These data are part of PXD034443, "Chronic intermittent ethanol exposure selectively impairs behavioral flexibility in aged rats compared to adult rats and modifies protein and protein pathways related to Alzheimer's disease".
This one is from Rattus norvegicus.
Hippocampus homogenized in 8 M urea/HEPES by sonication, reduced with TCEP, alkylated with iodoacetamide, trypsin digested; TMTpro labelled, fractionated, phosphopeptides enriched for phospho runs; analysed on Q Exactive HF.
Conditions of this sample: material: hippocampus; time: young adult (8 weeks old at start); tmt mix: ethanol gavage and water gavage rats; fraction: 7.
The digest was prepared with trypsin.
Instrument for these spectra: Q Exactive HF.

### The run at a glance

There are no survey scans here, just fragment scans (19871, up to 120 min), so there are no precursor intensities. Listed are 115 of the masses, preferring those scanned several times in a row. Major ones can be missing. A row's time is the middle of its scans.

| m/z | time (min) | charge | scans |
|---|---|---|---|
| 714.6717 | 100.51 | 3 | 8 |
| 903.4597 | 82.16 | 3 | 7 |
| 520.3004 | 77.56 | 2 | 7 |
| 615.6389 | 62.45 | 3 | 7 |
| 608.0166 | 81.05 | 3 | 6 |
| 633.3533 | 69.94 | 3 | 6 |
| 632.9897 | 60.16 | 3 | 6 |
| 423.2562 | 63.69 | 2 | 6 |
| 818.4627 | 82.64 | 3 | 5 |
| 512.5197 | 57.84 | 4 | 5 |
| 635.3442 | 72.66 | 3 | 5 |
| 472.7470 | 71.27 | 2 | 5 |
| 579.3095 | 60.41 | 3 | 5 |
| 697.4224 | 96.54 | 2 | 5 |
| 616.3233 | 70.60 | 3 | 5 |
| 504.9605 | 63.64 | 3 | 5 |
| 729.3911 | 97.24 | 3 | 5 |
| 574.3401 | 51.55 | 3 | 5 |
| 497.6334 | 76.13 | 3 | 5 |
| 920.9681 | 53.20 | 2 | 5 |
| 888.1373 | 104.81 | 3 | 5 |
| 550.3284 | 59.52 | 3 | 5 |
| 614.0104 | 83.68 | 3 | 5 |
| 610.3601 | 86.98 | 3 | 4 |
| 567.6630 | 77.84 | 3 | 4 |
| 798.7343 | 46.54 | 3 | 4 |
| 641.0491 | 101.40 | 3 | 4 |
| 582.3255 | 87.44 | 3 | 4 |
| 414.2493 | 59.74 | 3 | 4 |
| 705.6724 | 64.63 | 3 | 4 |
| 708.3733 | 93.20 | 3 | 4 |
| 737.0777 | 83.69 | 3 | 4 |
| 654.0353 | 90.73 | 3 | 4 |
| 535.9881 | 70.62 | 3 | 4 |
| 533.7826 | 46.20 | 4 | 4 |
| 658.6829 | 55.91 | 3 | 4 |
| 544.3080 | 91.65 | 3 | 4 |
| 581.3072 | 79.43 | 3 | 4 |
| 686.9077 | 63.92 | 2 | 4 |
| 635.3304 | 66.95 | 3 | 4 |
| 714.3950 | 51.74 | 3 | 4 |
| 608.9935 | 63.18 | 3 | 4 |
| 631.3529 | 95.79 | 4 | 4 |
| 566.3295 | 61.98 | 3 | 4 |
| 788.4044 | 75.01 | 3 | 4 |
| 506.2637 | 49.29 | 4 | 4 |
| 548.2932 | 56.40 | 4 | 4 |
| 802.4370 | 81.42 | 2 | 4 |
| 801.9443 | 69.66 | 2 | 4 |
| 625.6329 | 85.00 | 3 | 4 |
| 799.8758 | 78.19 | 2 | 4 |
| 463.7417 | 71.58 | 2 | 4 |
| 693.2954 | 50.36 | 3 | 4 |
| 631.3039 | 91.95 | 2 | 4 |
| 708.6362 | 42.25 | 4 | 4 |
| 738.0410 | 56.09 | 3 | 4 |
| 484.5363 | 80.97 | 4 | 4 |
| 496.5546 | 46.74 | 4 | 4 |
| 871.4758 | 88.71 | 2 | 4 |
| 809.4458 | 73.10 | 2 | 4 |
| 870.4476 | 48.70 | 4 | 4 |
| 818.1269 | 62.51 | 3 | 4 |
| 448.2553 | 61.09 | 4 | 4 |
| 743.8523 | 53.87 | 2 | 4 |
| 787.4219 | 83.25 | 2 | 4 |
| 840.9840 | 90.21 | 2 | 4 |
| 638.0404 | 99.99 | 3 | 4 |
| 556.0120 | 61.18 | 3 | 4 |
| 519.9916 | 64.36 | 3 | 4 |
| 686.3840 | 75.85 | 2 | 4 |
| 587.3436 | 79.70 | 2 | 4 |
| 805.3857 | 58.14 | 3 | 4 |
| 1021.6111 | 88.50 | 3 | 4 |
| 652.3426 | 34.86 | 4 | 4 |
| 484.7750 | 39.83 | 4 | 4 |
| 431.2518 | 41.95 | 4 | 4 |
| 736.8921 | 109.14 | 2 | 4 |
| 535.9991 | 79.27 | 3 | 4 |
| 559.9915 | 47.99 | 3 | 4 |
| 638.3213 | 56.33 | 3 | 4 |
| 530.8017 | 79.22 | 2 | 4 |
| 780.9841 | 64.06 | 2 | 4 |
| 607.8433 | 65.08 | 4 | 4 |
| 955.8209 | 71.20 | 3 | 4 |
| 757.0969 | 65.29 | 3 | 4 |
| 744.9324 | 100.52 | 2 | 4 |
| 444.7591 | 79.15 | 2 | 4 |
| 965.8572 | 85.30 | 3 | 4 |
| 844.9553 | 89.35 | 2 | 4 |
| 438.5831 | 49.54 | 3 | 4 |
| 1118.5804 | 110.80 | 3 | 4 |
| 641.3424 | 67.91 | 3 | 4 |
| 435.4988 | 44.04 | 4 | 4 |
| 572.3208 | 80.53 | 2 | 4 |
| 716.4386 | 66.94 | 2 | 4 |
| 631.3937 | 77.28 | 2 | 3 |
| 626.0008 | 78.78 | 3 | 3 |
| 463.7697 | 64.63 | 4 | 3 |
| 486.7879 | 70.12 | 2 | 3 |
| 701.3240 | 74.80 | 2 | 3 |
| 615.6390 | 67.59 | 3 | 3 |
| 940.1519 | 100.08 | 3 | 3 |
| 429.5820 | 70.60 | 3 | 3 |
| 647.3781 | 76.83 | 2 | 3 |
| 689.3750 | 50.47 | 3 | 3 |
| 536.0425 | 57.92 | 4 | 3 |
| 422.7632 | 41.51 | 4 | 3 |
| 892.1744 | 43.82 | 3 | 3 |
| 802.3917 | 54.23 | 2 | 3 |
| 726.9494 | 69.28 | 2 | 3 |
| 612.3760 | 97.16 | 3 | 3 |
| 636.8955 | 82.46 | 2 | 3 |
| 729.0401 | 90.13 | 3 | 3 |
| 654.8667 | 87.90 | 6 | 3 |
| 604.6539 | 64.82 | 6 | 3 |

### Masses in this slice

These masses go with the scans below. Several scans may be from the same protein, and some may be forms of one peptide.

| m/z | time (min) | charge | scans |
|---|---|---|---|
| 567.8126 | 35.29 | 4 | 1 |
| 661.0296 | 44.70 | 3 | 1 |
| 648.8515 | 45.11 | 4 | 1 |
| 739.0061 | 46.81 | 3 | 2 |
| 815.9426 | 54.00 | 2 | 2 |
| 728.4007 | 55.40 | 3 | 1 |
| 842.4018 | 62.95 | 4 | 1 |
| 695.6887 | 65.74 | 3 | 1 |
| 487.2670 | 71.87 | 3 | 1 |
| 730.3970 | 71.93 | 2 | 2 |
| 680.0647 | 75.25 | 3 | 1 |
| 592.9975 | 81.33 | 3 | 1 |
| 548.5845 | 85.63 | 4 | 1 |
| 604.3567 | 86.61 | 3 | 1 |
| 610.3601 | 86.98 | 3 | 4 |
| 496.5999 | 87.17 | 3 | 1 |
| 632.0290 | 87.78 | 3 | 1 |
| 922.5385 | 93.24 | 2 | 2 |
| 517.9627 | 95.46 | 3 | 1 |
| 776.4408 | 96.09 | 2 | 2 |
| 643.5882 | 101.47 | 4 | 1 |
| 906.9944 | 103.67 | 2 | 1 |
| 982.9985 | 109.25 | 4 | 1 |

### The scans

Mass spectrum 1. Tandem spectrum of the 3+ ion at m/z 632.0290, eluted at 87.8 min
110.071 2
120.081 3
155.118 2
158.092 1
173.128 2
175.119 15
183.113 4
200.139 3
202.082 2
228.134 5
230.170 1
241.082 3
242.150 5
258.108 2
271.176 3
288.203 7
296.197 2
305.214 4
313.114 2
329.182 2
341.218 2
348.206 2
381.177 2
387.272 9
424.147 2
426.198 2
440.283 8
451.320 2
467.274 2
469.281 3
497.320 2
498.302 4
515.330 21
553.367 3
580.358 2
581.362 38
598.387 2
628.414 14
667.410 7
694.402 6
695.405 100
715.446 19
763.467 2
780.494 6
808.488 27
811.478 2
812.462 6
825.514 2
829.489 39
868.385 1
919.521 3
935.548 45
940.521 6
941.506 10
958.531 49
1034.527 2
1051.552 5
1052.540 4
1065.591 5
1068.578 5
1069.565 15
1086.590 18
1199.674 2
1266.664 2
Proposed peptide: [TMTpro]-YLNLQENSIQVIR (0.99)
Assignments: y1-17 158.09; y1 175.12; LN-28 internal 200.14; NS internal 202.08; LN internal 228.13; LQ internal 242.15; QE internal 258.11; y2-17 271.18; y2 288.20; tag ion 305.21; SIQ internal 329.18; LNL internal 341.22; y3 387.27; a1 440.28; LNLQ internal 469.28; y4-18 497.32; y4-17 498.30; y4 515.33; a2 553.37; b2 581.36; y5 628.41; a3 667.41; b3 695.41; y6 715.45; a4 780.49; b4 808.49; y7-18 811.48; y7-17 812.46; y7 829.49; b5-17 919.52; y8-18 940.52; y8-17 941.51; y8 958.53; b6 1065.59; y9-18 1068.58; y9-17 1069.57; y9 1086.59; y10 1199.67; b8 1266.66

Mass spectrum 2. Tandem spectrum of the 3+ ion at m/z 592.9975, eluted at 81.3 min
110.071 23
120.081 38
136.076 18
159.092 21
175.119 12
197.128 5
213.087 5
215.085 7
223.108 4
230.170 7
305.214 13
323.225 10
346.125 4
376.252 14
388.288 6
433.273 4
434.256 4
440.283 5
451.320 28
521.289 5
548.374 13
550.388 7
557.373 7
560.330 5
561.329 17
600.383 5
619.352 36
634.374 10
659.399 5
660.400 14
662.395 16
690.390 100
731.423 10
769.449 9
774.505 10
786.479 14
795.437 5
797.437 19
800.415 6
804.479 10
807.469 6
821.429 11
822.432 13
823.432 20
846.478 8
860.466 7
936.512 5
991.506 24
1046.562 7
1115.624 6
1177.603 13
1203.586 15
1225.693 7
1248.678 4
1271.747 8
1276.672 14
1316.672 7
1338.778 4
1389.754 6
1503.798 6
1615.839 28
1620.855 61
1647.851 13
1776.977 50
Proposed peptide: [TMTpro]-RLPDMEMVINVR (0.99)
Assignments: y1 175.12; tag ion 305.21; b2-17 557.37; y5 600.38; y6 731.42; b4-17 769.45; b4 786.48; y7 860.47; y8 991.51; b6 1046.56; b7 1177.60; y10 1203.59; a8 1248.68; b8 1276.67; y11 1316.67; b9 1389.75; b10 1503.80; precursor 1776.98

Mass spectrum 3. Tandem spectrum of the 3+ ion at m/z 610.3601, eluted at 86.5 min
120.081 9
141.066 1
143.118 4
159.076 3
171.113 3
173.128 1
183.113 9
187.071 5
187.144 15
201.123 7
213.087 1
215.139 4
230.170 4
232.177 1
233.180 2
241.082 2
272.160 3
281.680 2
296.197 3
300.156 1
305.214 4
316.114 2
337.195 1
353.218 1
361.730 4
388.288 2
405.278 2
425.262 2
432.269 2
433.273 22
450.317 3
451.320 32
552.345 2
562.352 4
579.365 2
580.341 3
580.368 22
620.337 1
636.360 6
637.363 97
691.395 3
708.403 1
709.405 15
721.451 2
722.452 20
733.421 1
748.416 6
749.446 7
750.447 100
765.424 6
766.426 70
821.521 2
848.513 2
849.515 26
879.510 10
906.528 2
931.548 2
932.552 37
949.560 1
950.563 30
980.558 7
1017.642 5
Proposed peptide: [TMTpro]-QFGIVTIGEEK[TMTpro] (0.99)
Assignments: immonium F 120.08; GI-28 internal 143.12; GE-28 internal 159.08; GI internal 171.11; VT-28 internal 173.13; VT-18 internal 183.11; GE internal 187.07; TI-28 internal 187.14; VT internal 201.12; TI internal 215.14; TIG internal 272.16; y2-18^2 281.68; IGE internal 300.16; tag ion 305.21; GEE internal 316.11; a1 405.28; b1 433.27; y1 451.32; a2 552.35; y2-18 562.35; b2 580.34; y2 580.37; b3-17 620.34; b3 637.36; y3-18 691.40; y3 709.41; a4 722.45; b4-17 733.42; y4-18 748.42; b4 750.45; y4 766.43; a5 821.52; b5 849.52; y5 879.51; b6-18 932.55; b6 950.56; y6 980.56

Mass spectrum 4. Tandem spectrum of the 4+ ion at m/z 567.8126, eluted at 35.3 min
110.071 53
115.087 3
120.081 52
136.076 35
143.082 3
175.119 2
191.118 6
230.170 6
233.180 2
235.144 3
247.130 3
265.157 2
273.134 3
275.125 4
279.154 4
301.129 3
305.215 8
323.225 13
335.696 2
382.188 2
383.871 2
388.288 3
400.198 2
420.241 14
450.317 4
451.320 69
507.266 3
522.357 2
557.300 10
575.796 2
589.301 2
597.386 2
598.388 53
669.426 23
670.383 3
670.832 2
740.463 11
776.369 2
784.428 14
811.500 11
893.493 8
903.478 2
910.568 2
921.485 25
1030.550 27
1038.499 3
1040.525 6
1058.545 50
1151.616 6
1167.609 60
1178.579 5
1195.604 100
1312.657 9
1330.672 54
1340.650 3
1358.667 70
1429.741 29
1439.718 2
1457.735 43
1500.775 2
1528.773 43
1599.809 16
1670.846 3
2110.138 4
Proposed peptide: [TMTpro]-DHLNHHHYVAAAFK[TMTpro] (0.99)
Assignments: immonium H 110.07; AA-28 internal 115.09; immonium F 120.08; immonium Y 136.08; AA internal 143.08; HH-28 internal 247.13; HY-28 internal 273.13; HH internal 275.13; b2^2 279.15; HY internal 301.13; tag ion 305.22; b3^2 335.70; HYV internal 400.20; b1 420.24; y1 451.32; b2 557.30; b7-18^2 589.30; y2 598.39; y3 669.43; b3 670.38; b8-18^2 670.83; y4 740.46; b4 784.43; y5 811.50; a5 893.49; b5-18 903.48; y6 910.57; b5 921.49; a6 1030.55; b6-18 1040.53; b6 1058.55; a7 1167.61; b7-17 1178.58; b7 1195.60; a8 1330.67; b8-18 1340.65; b8 1358.67; a9 1429.74; b9-18 1439.72; b9 1457.74; a10 1500.78; b10 1528.77; b11 1599.81; b12 1670.85

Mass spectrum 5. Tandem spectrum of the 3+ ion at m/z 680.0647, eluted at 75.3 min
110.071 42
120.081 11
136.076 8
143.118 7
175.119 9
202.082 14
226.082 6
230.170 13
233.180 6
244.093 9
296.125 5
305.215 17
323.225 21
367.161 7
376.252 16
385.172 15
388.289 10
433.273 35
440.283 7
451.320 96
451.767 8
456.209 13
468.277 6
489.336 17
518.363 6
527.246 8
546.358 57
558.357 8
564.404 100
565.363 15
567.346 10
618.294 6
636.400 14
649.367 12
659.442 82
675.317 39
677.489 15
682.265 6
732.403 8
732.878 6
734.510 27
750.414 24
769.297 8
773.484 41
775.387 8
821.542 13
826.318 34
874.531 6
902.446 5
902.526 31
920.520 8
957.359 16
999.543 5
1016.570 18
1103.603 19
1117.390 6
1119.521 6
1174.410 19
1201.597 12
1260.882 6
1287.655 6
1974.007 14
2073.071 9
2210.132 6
Proposed peptide: [TMTpro]-QLLNENSNSGIIK[TMTpro] (0.99)
Assignments: NS internal 202.08; NE-18 internal 226.08; NE internal 244.09; tag ion 305.22; b1 433.27; y1 451.32; a2 518.36; b2 546.36; y2 564.40; b3 659.44; y3 677.49; y4 734.51; b4 773.48; y5 821.54; a5 874.53; b5 902.53; b6-17 999.54; b6 1016.57; b7 1103.60; b9-17 1287.66

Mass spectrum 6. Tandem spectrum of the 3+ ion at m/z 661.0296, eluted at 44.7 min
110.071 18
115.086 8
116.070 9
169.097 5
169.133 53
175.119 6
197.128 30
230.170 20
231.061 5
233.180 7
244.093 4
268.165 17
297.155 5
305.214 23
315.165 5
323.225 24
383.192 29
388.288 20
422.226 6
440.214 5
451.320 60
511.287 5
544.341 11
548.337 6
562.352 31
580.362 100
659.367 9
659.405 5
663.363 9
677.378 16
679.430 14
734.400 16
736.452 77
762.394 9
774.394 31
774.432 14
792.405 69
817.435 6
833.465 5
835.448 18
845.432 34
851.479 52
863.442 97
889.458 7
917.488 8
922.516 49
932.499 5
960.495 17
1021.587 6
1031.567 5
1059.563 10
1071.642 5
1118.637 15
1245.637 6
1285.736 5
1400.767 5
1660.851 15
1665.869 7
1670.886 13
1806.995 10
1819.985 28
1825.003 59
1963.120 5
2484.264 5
Proposed peptide: EK[TMTpro]DDAPVADGVEK[TMTpro] (0.99)
Assignments: AP internal 169.10; PV-28 internal 169.13; PV internal 197.13; DD internal 231.06; ADG internal 244.09; APV internal 268.17; tag ion 305.21; DAPV internal 383.19; PVADG internal 440.21; y1 451.32; b2-18 544.34; K[TMTpro]D internal 548.34; b2 562.35; y2 580.36; b3-18 659.37; K[TMTpro]DD internal 663.36; b3 677.38; y3 679.43; K[TMTpro]DDA internal 734.40; y4 736.45; b4-18 774.39; b4 792.41; y5-18 833.47; a5 835.45; b5-18 845.43; y5 851.48; b5 863.44; y6 922.52; a6 932.50; b6 960.50; y7 1021.59; a7 1031.57; b7 1059.56; y8 1118.64; b9 1245.64

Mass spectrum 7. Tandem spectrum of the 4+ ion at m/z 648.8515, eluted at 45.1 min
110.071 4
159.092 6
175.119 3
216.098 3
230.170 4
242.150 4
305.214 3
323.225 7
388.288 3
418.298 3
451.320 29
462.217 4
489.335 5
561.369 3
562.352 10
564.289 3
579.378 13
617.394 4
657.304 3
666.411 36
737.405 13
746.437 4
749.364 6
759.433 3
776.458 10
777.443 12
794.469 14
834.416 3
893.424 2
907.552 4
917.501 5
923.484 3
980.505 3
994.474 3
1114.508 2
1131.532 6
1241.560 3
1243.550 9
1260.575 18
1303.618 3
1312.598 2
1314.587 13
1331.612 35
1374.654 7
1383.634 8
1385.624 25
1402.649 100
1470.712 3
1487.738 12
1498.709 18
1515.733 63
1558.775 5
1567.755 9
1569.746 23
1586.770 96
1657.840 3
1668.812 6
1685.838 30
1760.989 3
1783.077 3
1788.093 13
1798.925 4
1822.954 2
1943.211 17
Proposed peptide: [TMTpro]-QYC[Carbamidomethyl]HTHEAALAVIQSQK[TMTpro] (0.99)
Assignments: immonium H 110.07; QS internal 216.10; IQ internal 242.15; tag ion 305.21; y1 451.32; y2-18 561.37; y2-17 562.35; y2 579.38; b8-18^2 657.30; y3 666.41; b10-18^2 749.36; y4-18 776.46; y4-17 777.44; y4 794.47; b12-18^2 834.42; b4 893.42; y5 907.55; b5 994.47; b6-17 1114.51; b6 1131.53; b7-17 1243.55; b7 1260.58; a8 1303.62; b8-17 1314.59; b8 1331.61; a9 1374.65; b9-17 1385.62; b9 1402.65; a10 1487.74; b10-17 1498.71; b10 1515.73; a11 1558.78; b11-17 1569.75; b11 1586.77; a12 1657.84; b12-17 1668.81; b12 1685.84; b13 1798.93

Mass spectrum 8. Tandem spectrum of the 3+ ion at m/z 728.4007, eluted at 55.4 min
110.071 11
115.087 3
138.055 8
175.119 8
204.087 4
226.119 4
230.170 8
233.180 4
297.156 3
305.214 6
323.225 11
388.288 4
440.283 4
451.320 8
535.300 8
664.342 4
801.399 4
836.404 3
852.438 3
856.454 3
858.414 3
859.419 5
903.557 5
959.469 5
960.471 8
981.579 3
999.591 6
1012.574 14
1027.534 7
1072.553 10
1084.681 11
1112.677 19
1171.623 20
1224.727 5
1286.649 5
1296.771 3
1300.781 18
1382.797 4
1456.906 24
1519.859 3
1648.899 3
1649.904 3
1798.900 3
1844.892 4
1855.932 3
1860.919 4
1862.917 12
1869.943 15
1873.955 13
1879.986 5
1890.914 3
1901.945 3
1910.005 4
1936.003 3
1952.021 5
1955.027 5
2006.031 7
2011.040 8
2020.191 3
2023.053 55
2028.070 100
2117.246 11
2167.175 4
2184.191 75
Proposed peptide: [TMTpro]-C[Carbamidomethyl]K[TMTpro]DVLTGHEFNVR (0.99)
Assignments: immonium H 110.07; y1 175.12; tag ion 305.21; y4 535.30; y5 664.34; y6 801.40; y7 858.41; y8 959.47; b3 1012.57; y9 1072.55; y10 1171.62; b5 1224.73; y11 1286.65; b7 1382.80; b8 1519.86; b9 1648.90; b9 isotope 1649.90; b11 1910.01

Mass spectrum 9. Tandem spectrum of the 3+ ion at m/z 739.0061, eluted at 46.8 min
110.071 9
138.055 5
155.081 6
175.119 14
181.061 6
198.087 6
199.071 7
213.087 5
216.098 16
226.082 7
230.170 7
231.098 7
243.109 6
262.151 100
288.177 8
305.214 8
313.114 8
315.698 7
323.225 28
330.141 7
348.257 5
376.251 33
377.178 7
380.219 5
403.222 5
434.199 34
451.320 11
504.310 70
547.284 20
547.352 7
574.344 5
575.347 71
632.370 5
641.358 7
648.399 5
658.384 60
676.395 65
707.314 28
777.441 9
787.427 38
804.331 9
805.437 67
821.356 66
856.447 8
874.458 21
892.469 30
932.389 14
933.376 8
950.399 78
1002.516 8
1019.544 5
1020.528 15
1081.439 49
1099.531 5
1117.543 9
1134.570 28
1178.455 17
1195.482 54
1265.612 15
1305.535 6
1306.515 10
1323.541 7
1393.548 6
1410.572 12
Proposed peptide: [TMTpro]-AQATESQNMENC[Carbamidomethyl]LGDSR (0.99)
Assignments: y1 175.12; SQ-18 internal 198.09; TE-18 internal 213.09; SQ internal 216.10; TE internal 231.10; QN internal 243.11; y2 262.15; tag ion 305.21; SQN internal 330.14; a1 348.26; b1 376.25; y3 377.18; y4 434.20; b2 504.31; y5 547.28; a3 547.35; b3 575.35; a4 648.40; b4-18 658.38; b4 676.40; y6 707.31; a5 777.44; b5-18 787.43; y7-17 804.33; b5 805.44; y7 821.36; b6-18 874.46; b6 892.47; y8-18 932.39; y8-17 933.38; y8 950.40; b7-18 1002.52; b7 1020.53; y9 1081.44; b8-17 1117.54; b8 1134.57; y10-17 1178.46; y10 1195.48; b9 1265.61; y11-18 1305.54; y11-17 1306.52; y11 1323.54; y12-17 1393.55; y12 1410.57

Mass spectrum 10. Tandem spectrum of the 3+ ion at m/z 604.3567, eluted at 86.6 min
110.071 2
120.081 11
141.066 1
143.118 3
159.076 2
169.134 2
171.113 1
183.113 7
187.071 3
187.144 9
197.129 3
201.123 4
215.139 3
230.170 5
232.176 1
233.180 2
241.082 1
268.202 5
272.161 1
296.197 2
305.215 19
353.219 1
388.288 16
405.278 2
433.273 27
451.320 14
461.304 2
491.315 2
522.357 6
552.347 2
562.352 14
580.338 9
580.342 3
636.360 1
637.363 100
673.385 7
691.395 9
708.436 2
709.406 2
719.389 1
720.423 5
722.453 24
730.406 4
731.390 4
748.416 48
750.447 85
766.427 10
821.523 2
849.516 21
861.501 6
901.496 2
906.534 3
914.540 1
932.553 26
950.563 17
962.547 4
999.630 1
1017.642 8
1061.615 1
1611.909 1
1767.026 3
Proposed peptide: unknown

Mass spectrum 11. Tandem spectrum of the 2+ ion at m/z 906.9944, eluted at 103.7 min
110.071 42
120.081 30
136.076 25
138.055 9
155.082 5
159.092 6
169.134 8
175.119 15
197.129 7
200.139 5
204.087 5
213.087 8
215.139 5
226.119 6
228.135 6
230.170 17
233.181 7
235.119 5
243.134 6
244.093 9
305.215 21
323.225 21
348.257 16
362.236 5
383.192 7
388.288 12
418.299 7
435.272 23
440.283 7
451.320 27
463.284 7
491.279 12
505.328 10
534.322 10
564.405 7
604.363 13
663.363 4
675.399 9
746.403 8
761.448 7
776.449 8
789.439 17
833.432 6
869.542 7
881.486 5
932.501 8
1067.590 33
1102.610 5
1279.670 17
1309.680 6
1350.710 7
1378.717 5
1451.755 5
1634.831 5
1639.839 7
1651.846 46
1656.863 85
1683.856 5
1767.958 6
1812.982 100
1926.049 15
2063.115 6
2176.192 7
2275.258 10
Proposed peptide: [TMTpro]-GTAPDSVFALDFLR (0.99)
Assignments: immonium F 120.08; y1 175.12; tag ion 305.22; b1 362.24; y3 435.27; b2 463.28; b3 534.32; b5 746.40; b6 833.43; y7 881.49; b7 932.50; y9 1067.59; y11 1279.67; y12 1350.71; b11 1378.72; y13 1451.76; precursor 1812.98

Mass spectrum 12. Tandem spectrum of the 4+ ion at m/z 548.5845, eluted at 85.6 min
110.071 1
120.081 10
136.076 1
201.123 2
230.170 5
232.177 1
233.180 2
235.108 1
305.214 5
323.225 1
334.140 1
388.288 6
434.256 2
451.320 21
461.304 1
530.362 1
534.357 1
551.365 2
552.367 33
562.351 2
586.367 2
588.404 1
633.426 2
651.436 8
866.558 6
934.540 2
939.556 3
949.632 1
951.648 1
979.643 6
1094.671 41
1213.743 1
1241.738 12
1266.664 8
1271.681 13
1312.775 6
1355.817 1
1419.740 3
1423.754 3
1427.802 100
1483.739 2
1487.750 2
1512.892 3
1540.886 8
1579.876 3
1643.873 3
Proposed peptide: [TMTpro]-EK[TMTpro]IDFADIVTK[TMTpro] (0.99)
Assignments: immonium F 120.08; VT internal 201.12; tag ion 305.21; DFA internal 334.14; b1 434.26; y1 451.32; y2-18 534.36; y2 552.37; y3-18 633.43; y3 651.44; b2 866.56; a3 951.65; b3 979.64; b4 1094.67; a5 1213.74; b5 1241.74; b6 1312.78; b7 1427.80; a8 1512.89; b8 1540.89

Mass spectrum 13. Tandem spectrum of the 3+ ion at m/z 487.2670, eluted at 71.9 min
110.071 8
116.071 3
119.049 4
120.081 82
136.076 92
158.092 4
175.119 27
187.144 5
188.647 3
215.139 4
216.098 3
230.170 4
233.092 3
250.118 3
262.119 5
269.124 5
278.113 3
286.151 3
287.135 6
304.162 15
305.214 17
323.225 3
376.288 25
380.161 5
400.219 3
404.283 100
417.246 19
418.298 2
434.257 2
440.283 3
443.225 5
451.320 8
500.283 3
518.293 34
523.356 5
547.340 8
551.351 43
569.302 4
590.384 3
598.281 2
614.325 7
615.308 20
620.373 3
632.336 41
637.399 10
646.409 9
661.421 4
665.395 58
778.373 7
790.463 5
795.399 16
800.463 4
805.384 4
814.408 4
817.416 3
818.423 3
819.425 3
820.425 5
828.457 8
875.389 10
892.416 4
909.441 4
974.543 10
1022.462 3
Proposed peptide: [TMTpro]-VFNYNTLER (0.99)
Assignments: immonium F 120.08; immonium Y 136.08; y1-17 158.09; y1 175.12; TL-28 internal 187.14; TL internal 215.14; NT internal 216.10; NY-28 internal 250.12; FN internal 262.12; NY internal 278.11; y2-18 286.15; y2-17 287.14; y2 304.16; tag ion 305.21; a1 376.29; y3-17 400.22; b1 404.28; y3 417.25; y4-18 500.28; y4 518.29; a2 523.36; b2 551.35; y5-18 614.33; y5-17 615.31; y5 632.34; a3 637.40; b3 665.40; y6-17 778.37; y6 795.40; a4 800.46; b4 828.46; y7-17 892.42; y7 909.44

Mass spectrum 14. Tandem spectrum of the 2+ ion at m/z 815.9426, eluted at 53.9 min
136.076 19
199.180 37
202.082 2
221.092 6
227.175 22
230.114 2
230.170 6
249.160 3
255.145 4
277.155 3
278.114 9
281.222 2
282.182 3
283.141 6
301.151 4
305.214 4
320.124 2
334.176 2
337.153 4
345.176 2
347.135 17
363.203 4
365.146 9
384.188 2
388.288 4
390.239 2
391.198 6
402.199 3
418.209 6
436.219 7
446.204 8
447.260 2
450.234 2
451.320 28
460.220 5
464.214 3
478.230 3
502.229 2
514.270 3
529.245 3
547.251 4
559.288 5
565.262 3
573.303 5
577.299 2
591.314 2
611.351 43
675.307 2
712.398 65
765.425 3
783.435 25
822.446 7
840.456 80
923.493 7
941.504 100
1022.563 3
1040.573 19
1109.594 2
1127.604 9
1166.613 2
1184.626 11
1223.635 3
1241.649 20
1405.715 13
Proposed peptide: IIYGGSVTGATC[Carbamidomethyl]K[TMTpro] (0.99)
Assignments: immonium Y 136.08; a2 199.18; GGS internal 202.08; YG internal 221.09; b2 227.18; TGA internal 230.11; IY-28 internal 249.16; IY internal 277.16; YGG internal 278.11; GGSV internal 301.15; tag ion 305.21; IYG internal 334.18; GSVT internal 345.18; YGGS internal 365.15; b3 390.24; IYGG internal 391.20; b4 447.26; y1 451.32; b6-18 573.30; b6 591.31; y2 611.35; y3 712.40; y4-18 765.43; y4 783.44; y5-18 822.45; y5 840.46; y6-18 923.49; y6 941.50; y7-18 1022.56; y7 1040.57; y8-18 1109.59; y8 1127.60; y9-18 1166.61; y9 1184.63; y10-18 1223.64; y10 1241.65

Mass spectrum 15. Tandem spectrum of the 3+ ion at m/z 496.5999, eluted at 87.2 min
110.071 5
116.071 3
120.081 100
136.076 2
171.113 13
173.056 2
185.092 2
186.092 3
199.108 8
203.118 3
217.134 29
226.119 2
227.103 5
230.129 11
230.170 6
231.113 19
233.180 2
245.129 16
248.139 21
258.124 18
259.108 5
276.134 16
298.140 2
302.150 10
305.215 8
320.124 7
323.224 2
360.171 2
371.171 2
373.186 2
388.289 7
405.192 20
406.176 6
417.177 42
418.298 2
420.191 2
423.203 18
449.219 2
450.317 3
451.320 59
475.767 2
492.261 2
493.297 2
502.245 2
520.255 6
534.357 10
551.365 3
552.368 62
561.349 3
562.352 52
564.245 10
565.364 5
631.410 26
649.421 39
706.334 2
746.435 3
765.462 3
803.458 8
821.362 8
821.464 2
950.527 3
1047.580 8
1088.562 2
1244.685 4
Proposed peptide: QFFPFGDPTK[TMTpro] (0.99)
Assignments: immonium F 120.08; PT-28 internal 171.11; GD internal 173.06; PT internal 199.11; FP-28 internal 217.13; FP internal 245.13; a2 248.14; b2-18 258.12; b2-17 259.11; b2 276.13; PFG internal 302.15; tag ion 305.22; FGD internal 320.12; b3-18 405.19; b3-17 406.18; PFGD internal 417.18; b3 423.20; FPFG internal 449.22; y1 451.32; y6-18^2 475.77; a4 492.26; b4-18 502.25; b4 520.26; y2-18 534.36; y2 552.37; y3-18 631.41; y3 649.42; b6-18 706.33; y4-18 746.44; y5-18 803.46; b7-18 821.36; y5 821.46; y6-18 950.53; y7-18 1047.58

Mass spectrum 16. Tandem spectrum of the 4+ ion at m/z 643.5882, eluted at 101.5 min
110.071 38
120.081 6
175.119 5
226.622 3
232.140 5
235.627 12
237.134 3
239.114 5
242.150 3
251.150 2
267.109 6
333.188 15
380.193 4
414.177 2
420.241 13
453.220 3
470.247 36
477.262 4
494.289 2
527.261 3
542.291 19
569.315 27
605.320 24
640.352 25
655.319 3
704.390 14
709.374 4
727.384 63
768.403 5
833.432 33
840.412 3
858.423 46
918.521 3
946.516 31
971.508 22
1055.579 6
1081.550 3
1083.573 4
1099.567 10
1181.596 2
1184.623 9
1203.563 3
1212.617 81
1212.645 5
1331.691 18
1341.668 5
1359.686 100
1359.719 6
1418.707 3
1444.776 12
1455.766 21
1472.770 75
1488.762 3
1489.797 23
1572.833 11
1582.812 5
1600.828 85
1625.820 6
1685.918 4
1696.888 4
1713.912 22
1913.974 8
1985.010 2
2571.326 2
Proposed peptide: [TMTpro]-N[Deamidated]GQVELHEFLQLMSAVHTGR (0.99)
Assignments: immonium H 110.07; immonium F 120.08; y1 175.12; y4-18^2 226.62; y2 232.14; y4^2 235.63; VH internal 237.13; HT internal 239.11; LQ internal 242.15; LH internal 251.15; HE internal 267.11; y3 333.19; ELH internal 380.19; HEF internal 414.18; b1 420.24; y4-17 453.22; y4 470.25; b2 477.26; LHEF internal 527.26; b7^2 542.29; y5 569.32; b3 605.32; y6 640.35; b4 704.39; y7-18 709.37; y7 727.38; b5 833.43; y8-18 840.41; y8 858.42; a6 918.52; b6 946.52; y9 971.51; a7 1055.58; y10-18 1081.55; b7 1083.57; y10 1099.57; a8 1184.62; b8 1212.62; y11 1212.65; a9 1331.69; b9-18 1341.67; b9 1359.69; y12 1359.72; a10 1444.78; b10 1472.77; y13 1488.76; a11 1572.83; b11-18 1582.81; b11 1600.83; y14 1625.82; a12 1685.92; b12-17 1696.89; b12 1713.91; b14-18 1913.97; b15-18 1985.01; precursor 2571.33

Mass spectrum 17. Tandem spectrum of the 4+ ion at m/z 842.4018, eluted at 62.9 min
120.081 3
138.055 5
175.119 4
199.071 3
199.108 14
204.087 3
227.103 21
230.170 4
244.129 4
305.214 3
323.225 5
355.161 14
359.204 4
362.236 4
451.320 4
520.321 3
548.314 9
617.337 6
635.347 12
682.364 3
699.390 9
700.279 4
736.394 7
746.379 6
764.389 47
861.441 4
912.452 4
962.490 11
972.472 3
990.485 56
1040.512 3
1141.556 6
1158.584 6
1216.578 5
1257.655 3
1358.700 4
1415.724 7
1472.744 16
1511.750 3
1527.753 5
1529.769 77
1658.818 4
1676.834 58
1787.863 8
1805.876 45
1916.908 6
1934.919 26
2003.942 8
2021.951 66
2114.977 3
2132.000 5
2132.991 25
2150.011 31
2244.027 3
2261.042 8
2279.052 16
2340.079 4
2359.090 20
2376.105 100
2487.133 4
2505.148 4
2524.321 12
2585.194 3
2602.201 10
Proposed peptide: [TMTpro]-GWSEPEPEQSEEFGGGTVTQTESPRPSR isolated at M+1 (0.99)
Assignments: immonium F 120.08; y1 175.12; EP-28 internal 199.11; EP internal 227.10; tag ion 305.21; PEQ internal 355.16; y3 359.20; b1 362.24; a2 520.32; b2 548.31; b3-18 617.34; b3 635.35; y6-17 682.36; y6 699.39; PEQSEE internal 700.28; a4 736.39; b4-18 746.38; b4 764.39; b5 861.44; y8-17 912.45; a6 962.49; b6-18 972.47; b6 990.49; y9-17 1040.51; y10-17 1141.56; y10 1158.58; b8 1216.58; y11 1257.66; y12 1358.70; y13 1415.72; y14 1472.74; y15-18 1511.75; y15 1529.77; y16-18 1658.82; y16 1676.83; y17-18 1787.86; y17 1805.88; y18-18 1916.91; y18 1934.92; y19-18 2003.94; y19 2021.95; y20-18 2132.00; y20-17 2132.99; y20 2150.01; y21-18 2261.04; y21 2279.05; y22-17 2359.09; y22 2376.11; y23-18 2487.13; y23 2505.15; y24-17 2585.19; y24 2602.20

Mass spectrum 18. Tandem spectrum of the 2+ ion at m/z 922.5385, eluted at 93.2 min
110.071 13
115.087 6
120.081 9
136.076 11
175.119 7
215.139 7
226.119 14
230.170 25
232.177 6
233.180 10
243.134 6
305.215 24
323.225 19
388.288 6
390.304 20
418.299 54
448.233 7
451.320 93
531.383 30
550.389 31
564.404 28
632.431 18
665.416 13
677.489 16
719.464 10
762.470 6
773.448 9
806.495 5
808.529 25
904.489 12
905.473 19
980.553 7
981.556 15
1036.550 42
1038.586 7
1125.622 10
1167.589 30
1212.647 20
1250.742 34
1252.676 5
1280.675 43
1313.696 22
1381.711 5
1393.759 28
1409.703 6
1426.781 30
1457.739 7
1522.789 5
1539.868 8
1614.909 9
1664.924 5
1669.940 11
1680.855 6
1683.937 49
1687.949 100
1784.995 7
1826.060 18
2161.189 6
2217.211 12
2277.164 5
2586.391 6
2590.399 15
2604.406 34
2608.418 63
Proposed peptide: [TMTpro]-ILTSSDDMLIK[TMTpro] (0.99)
Assignments: LT internal 215.14; tag ion 305.22; a1 390.30; b1 418.30; y1 451.32; b2 531.38; y2 564.40; b3 632.43; y3 677.49; b4 719.46; b5 806.50; y4 808.53; b7 1036.55; y6 1038.59; y7 1125.62; b8 1167.59; y8 1212.65; a9 1252.68; b9 1280.68; y9 1313.70; b10 1393.76; y10 1426.78

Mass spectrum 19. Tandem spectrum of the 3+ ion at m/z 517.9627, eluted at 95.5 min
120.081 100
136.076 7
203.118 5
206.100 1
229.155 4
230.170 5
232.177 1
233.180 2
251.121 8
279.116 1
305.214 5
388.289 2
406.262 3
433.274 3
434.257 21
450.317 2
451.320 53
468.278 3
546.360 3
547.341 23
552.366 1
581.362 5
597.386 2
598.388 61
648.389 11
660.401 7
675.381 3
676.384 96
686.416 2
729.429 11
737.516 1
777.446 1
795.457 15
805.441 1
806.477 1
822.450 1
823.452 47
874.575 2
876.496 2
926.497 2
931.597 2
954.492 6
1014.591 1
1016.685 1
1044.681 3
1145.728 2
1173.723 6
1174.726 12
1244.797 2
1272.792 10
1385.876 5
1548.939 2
Proposed peptide: [TMTpro]-ELEFMFK[TMTpro] (0.99)
Assignments: immonium F 120.08; FM-28 internal 251.12; FM internal 279.12; tag ion 305.21; a1 406.26; b1 434.26; y1 451.32; b2 547.34; y2-17 581.36; y2 598.39; a3 648.39; b3 676.38; y3 729.43; a4 795.46; b4-18 805.44; b4 823.45; y4 876.50; a5 926.50; b5 954.49

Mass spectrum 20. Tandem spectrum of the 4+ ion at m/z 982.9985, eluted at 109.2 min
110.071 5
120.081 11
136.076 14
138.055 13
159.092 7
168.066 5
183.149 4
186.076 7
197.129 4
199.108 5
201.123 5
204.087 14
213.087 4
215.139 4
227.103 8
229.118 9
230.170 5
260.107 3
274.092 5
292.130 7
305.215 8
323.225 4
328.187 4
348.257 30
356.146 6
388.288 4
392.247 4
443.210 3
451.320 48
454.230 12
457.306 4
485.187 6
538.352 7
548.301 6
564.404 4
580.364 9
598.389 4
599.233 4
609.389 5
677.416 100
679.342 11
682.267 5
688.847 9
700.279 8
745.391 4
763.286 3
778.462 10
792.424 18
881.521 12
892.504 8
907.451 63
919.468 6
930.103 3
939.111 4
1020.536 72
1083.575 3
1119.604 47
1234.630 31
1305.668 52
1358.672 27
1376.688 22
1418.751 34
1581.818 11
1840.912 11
Proposed peptide: [TMTpro]-NEMLDIVDAIYQMVGNTVELPEEENTPEK[TMTpro] (0.99)
Assignments: immonium Y 136.08; TP internal 199.11; TV internal 201.12; PE internal 227.10; LD internal 229.12; QM internal 260.11; YQ internal 292.13; tag ion 305.22; DIV internal 328.19; PEE internal 356.15; DIVD internal 443.21; y1 451.32; PEEE internal 485.19; b2 548.30; y2 580.36; PEEEN internal 599.23; y3 677.42; b3 679.34; y9^2 688.85; PEEENT internal 700.28; y10^2 745.39; y4 778.46; b4 792.42; y5 892.50; b5 907.45; b6 1020.54; b7 1119.60; b8 1234.63; b9 1305.67; y9-18 1358.67; y9 1376.69; b10 1418.75; b11 1581.82; b13 1840.91

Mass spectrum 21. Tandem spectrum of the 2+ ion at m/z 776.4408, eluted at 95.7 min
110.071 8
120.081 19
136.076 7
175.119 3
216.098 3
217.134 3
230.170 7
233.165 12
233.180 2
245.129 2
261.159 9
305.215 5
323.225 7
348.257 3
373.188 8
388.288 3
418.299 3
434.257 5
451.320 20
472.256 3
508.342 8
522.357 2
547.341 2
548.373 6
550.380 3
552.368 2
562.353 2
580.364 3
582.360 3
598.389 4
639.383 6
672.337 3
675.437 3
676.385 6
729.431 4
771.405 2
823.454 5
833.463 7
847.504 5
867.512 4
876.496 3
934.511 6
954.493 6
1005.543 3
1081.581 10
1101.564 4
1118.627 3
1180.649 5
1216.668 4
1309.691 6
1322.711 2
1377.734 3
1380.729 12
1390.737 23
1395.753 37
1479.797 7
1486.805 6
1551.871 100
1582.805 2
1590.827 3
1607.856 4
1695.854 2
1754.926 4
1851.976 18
The same neutral mass as scan 19, at another charge and at about the same time. The peaks in common include scan 19's b2, b3, b4, b5, y1, y2, y3 and y4.
Proposed peptide: [TMTpro]-ELEFMFK[TMTpro] (0.99)
Assignments: immonium F 120.08; tag ion 305.22; b1 434.26; y1 451.32; b2 547.34; y2 598.39; b3 676.39; y3 729.43; b4 823.45; y4 876.50; b5 954.49; y5 1005.54; b6 1101.56; y6 1118.63; precursor 1551.87

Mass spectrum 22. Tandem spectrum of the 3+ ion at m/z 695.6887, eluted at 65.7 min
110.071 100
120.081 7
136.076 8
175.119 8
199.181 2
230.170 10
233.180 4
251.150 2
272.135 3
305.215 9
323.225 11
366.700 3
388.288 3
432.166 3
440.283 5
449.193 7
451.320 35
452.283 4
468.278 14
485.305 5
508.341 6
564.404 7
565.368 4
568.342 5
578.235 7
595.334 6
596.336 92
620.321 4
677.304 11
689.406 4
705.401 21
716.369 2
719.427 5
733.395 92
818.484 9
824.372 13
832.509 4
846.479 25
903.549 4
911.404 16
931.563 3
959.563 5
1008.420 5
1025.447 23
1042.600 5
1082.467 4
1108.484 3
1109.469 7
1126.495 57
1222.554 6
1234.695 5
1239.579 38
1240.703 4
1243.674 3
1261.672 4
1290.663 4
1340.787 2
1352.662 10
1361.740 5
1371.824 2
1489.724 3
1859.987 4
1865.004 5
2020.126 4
Proposed peptide: [TMTpro]-YQHLITNSFVEC[Carbamidomethyl]NR (0.99)
Assignments: immonium H 110.07; immonium F 120.08; immonium Y 136.08; y1 175.12; HL internal 251.15; y2-17 272.14; tag ion 305.22; y3-17 432.17; a1 440.28; y3 449.19; b1 468.28; a2 568.34; y4 578.24; b2 596.34; y5 677.30; a3 705.40; b3-17 716.37; b3 733.40; a4 818.48; y6 824.37; b4 846.48; y7 911.40; a5 931.56; b5 959.56; y8-17 1008.42; y8 1025.45; b6-18 1042.60; y9-18 1108.48; y9-17 1109.47; y9 1126.50; y10-17 1222.55; y10 1239.58; b8-18 1243.67; y11 1352.66; y12 1489.72

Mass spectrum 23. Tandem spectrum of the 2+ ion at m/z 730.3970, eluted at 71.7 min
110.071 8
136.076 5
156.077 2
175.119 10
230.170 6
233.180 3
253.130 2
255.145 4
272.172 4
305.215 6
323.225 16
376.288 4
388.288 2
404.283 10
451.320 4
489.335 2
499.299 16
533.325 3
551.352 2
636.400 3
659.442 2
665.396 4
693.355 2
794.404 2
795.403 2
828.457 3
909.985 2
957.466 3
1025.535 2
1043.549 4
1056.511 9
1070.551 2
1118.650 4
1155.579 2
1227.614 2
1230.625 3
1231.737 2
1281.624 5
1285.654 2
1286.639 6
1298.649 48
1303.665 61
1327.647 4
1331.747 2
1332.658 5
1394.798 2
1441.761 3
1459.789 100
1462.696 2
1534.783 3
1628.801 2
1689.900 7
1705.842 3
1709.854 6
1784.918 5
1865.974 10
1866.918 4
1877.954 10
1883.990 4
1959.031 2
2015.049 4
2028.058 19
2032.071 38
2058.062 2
The same neutral mass as scan 13, at another charge and at about the same time. Shared peaks include that scan's b1, b2, b3, b4, y1 and y6.
Proposed peptide: [TMTpro]-VFNYNTLER (0.90)
Assignments: immonium Y 136.08; y1 175.12; tag ion 305.22; a1 376.29; b1 404.28; b2 551.35; b3 665.40; y6 795.40; b4 828.46; b6-18 1025.54; b6 1043.55; y8 1056.51; precursor 1459.79

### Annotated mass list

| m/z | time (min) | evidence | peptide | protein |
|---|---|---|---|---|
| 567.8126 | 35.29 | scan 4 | [TMTpro]-DHLNHHHYVAAAFK[TMTpro] | Lrrc4b |
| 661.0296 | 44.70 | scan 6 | EK[TMTpro]DDAPVADGVEK[TMTpro] | Gap43 |
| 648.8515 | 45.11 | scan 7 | [TMTpro]-QYC[Carbamidomethyl]HTHEAALAVIQSQK[TMTpro] | Clec2l |
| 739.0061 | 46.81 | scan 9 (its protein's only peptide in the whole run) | [TMTpro]-AQATESQNMENC[Carbamidomethyl]LGDSR | Lima1 (rests on one peptide) |
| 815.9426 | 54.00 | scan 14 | IIYGGSVTGATC[Carbamidomethyl]K[TMTpro] | Tpi1 |
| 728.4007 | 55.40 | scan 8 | [TMTpro]-C[Carbamidomethyl]K[TMTpro]DVLTGHEFNVR | Gpd2 |
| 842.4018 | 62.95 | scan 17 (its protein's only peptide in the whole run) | [TMTpro]-GWSEPEPEQSEEFGGGTVTQTESPRPSR isolated at M+1 | Lima1 (rests on one peptide) |
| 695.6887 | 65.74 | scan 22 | [TMTpro]-YQHLITNSFVEC[Carbamidomethyl]NR | Arih1 |
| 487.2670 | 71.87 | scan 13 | [TMTpro]-VFNYNTLER | Copb2 |
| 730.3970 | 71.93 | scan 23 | [TMTpro]-VFNYNTLER | Copb2 |
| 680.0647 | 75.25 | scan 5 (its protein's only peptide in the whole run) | [TMTpro]-QLLNENSNSGIIK[TMTpro] | Adcy8 (rests on one peptide) |
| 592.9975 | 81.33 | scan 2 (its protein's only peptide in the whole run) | [TMTpro]-RLPDMEMVINVR | Poglut1 (rests on one peptide) |
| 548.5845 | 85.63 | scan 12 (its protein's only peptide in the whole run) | [TMTpro]-EK[TMTpro]IDFADIVTK[TMTpro] | Myo1e (rests on one peptide) |
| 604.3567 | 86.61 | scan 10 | unknown | - |
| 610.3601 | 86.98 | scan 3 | [TMTpro]-QFGIVTIGEEK[TMTpro] | Gpm6a |
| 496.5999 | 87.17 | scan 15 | QFFPFGDPTK[TMTpro] | Ncs1 |
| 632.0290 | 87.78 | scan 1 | [TMTpro]-YLNLQENSIQVIR | Lrrc4b |
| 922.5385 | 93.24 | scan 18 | [TMTpro]-ILTSSDDMLIK[TMTpro] | Copb2 |
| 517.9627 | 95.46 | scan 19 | [TMTpro]-ELEFMFK[TMTpro] | Clec2l |
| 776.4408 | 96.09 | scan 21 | [TMTpro]-ELEFMFK[TMTpro] | Clec2l |
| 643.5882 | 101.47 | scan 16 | [TMTpro]-N[Deamidated]GQVELHEFLQLMSAVHTGR | Gpd2 |
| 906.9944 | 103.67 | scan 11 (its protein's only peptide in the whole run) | [TMTpro]-GTAPDSVFALDFLR | Surf6 (rests on one peptide) |
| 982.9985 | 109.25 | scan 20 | [TMTpro]-NEMLDIVDAIYQMVGNTVELPEEENTPEK[TMTpro] | Ncs1 |

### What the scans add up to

- Scans 1 and 4: 2 peptides of Leucine-rich repeat-containing protein 4B (Lrrc4b, P0CC10). These scans cover residues 92-104 and 656-669 of its 709 residues.
- Scans 7, 19 and 21: 2 peptides of C-type lectin domain family 2 member L (Clec2l, Q0ZCA7). These scans cover residues 123-146 of its 211 residues.
- Scans 8 and 16: 2 peptides of Glycerol-3-phosphate dehydrogenase, mitochondrial (Gpd2, P35571). These scans cover residues 270-282 and 676-695 of its 727 residues.
- Scans 9 and 17: 2 peptides of LIM domain and actin-binding protein 1 (Lima1, F1LR10). These scans cover residues 153-169 and 614-641 of its 755 residues.
- Scans 13, 18 and 23: 2 peptides of Coatomer subunit beta' (Copb2, O35142). These scans cover residues 83-91 and 114-124 of its 905 residues.
- Scans 15 and 20: 2 peptides of Neuronal calcium sensor 1 (Ncs1, P62168). These scans cover residues 54-63 and 119-147 of its 190 residues.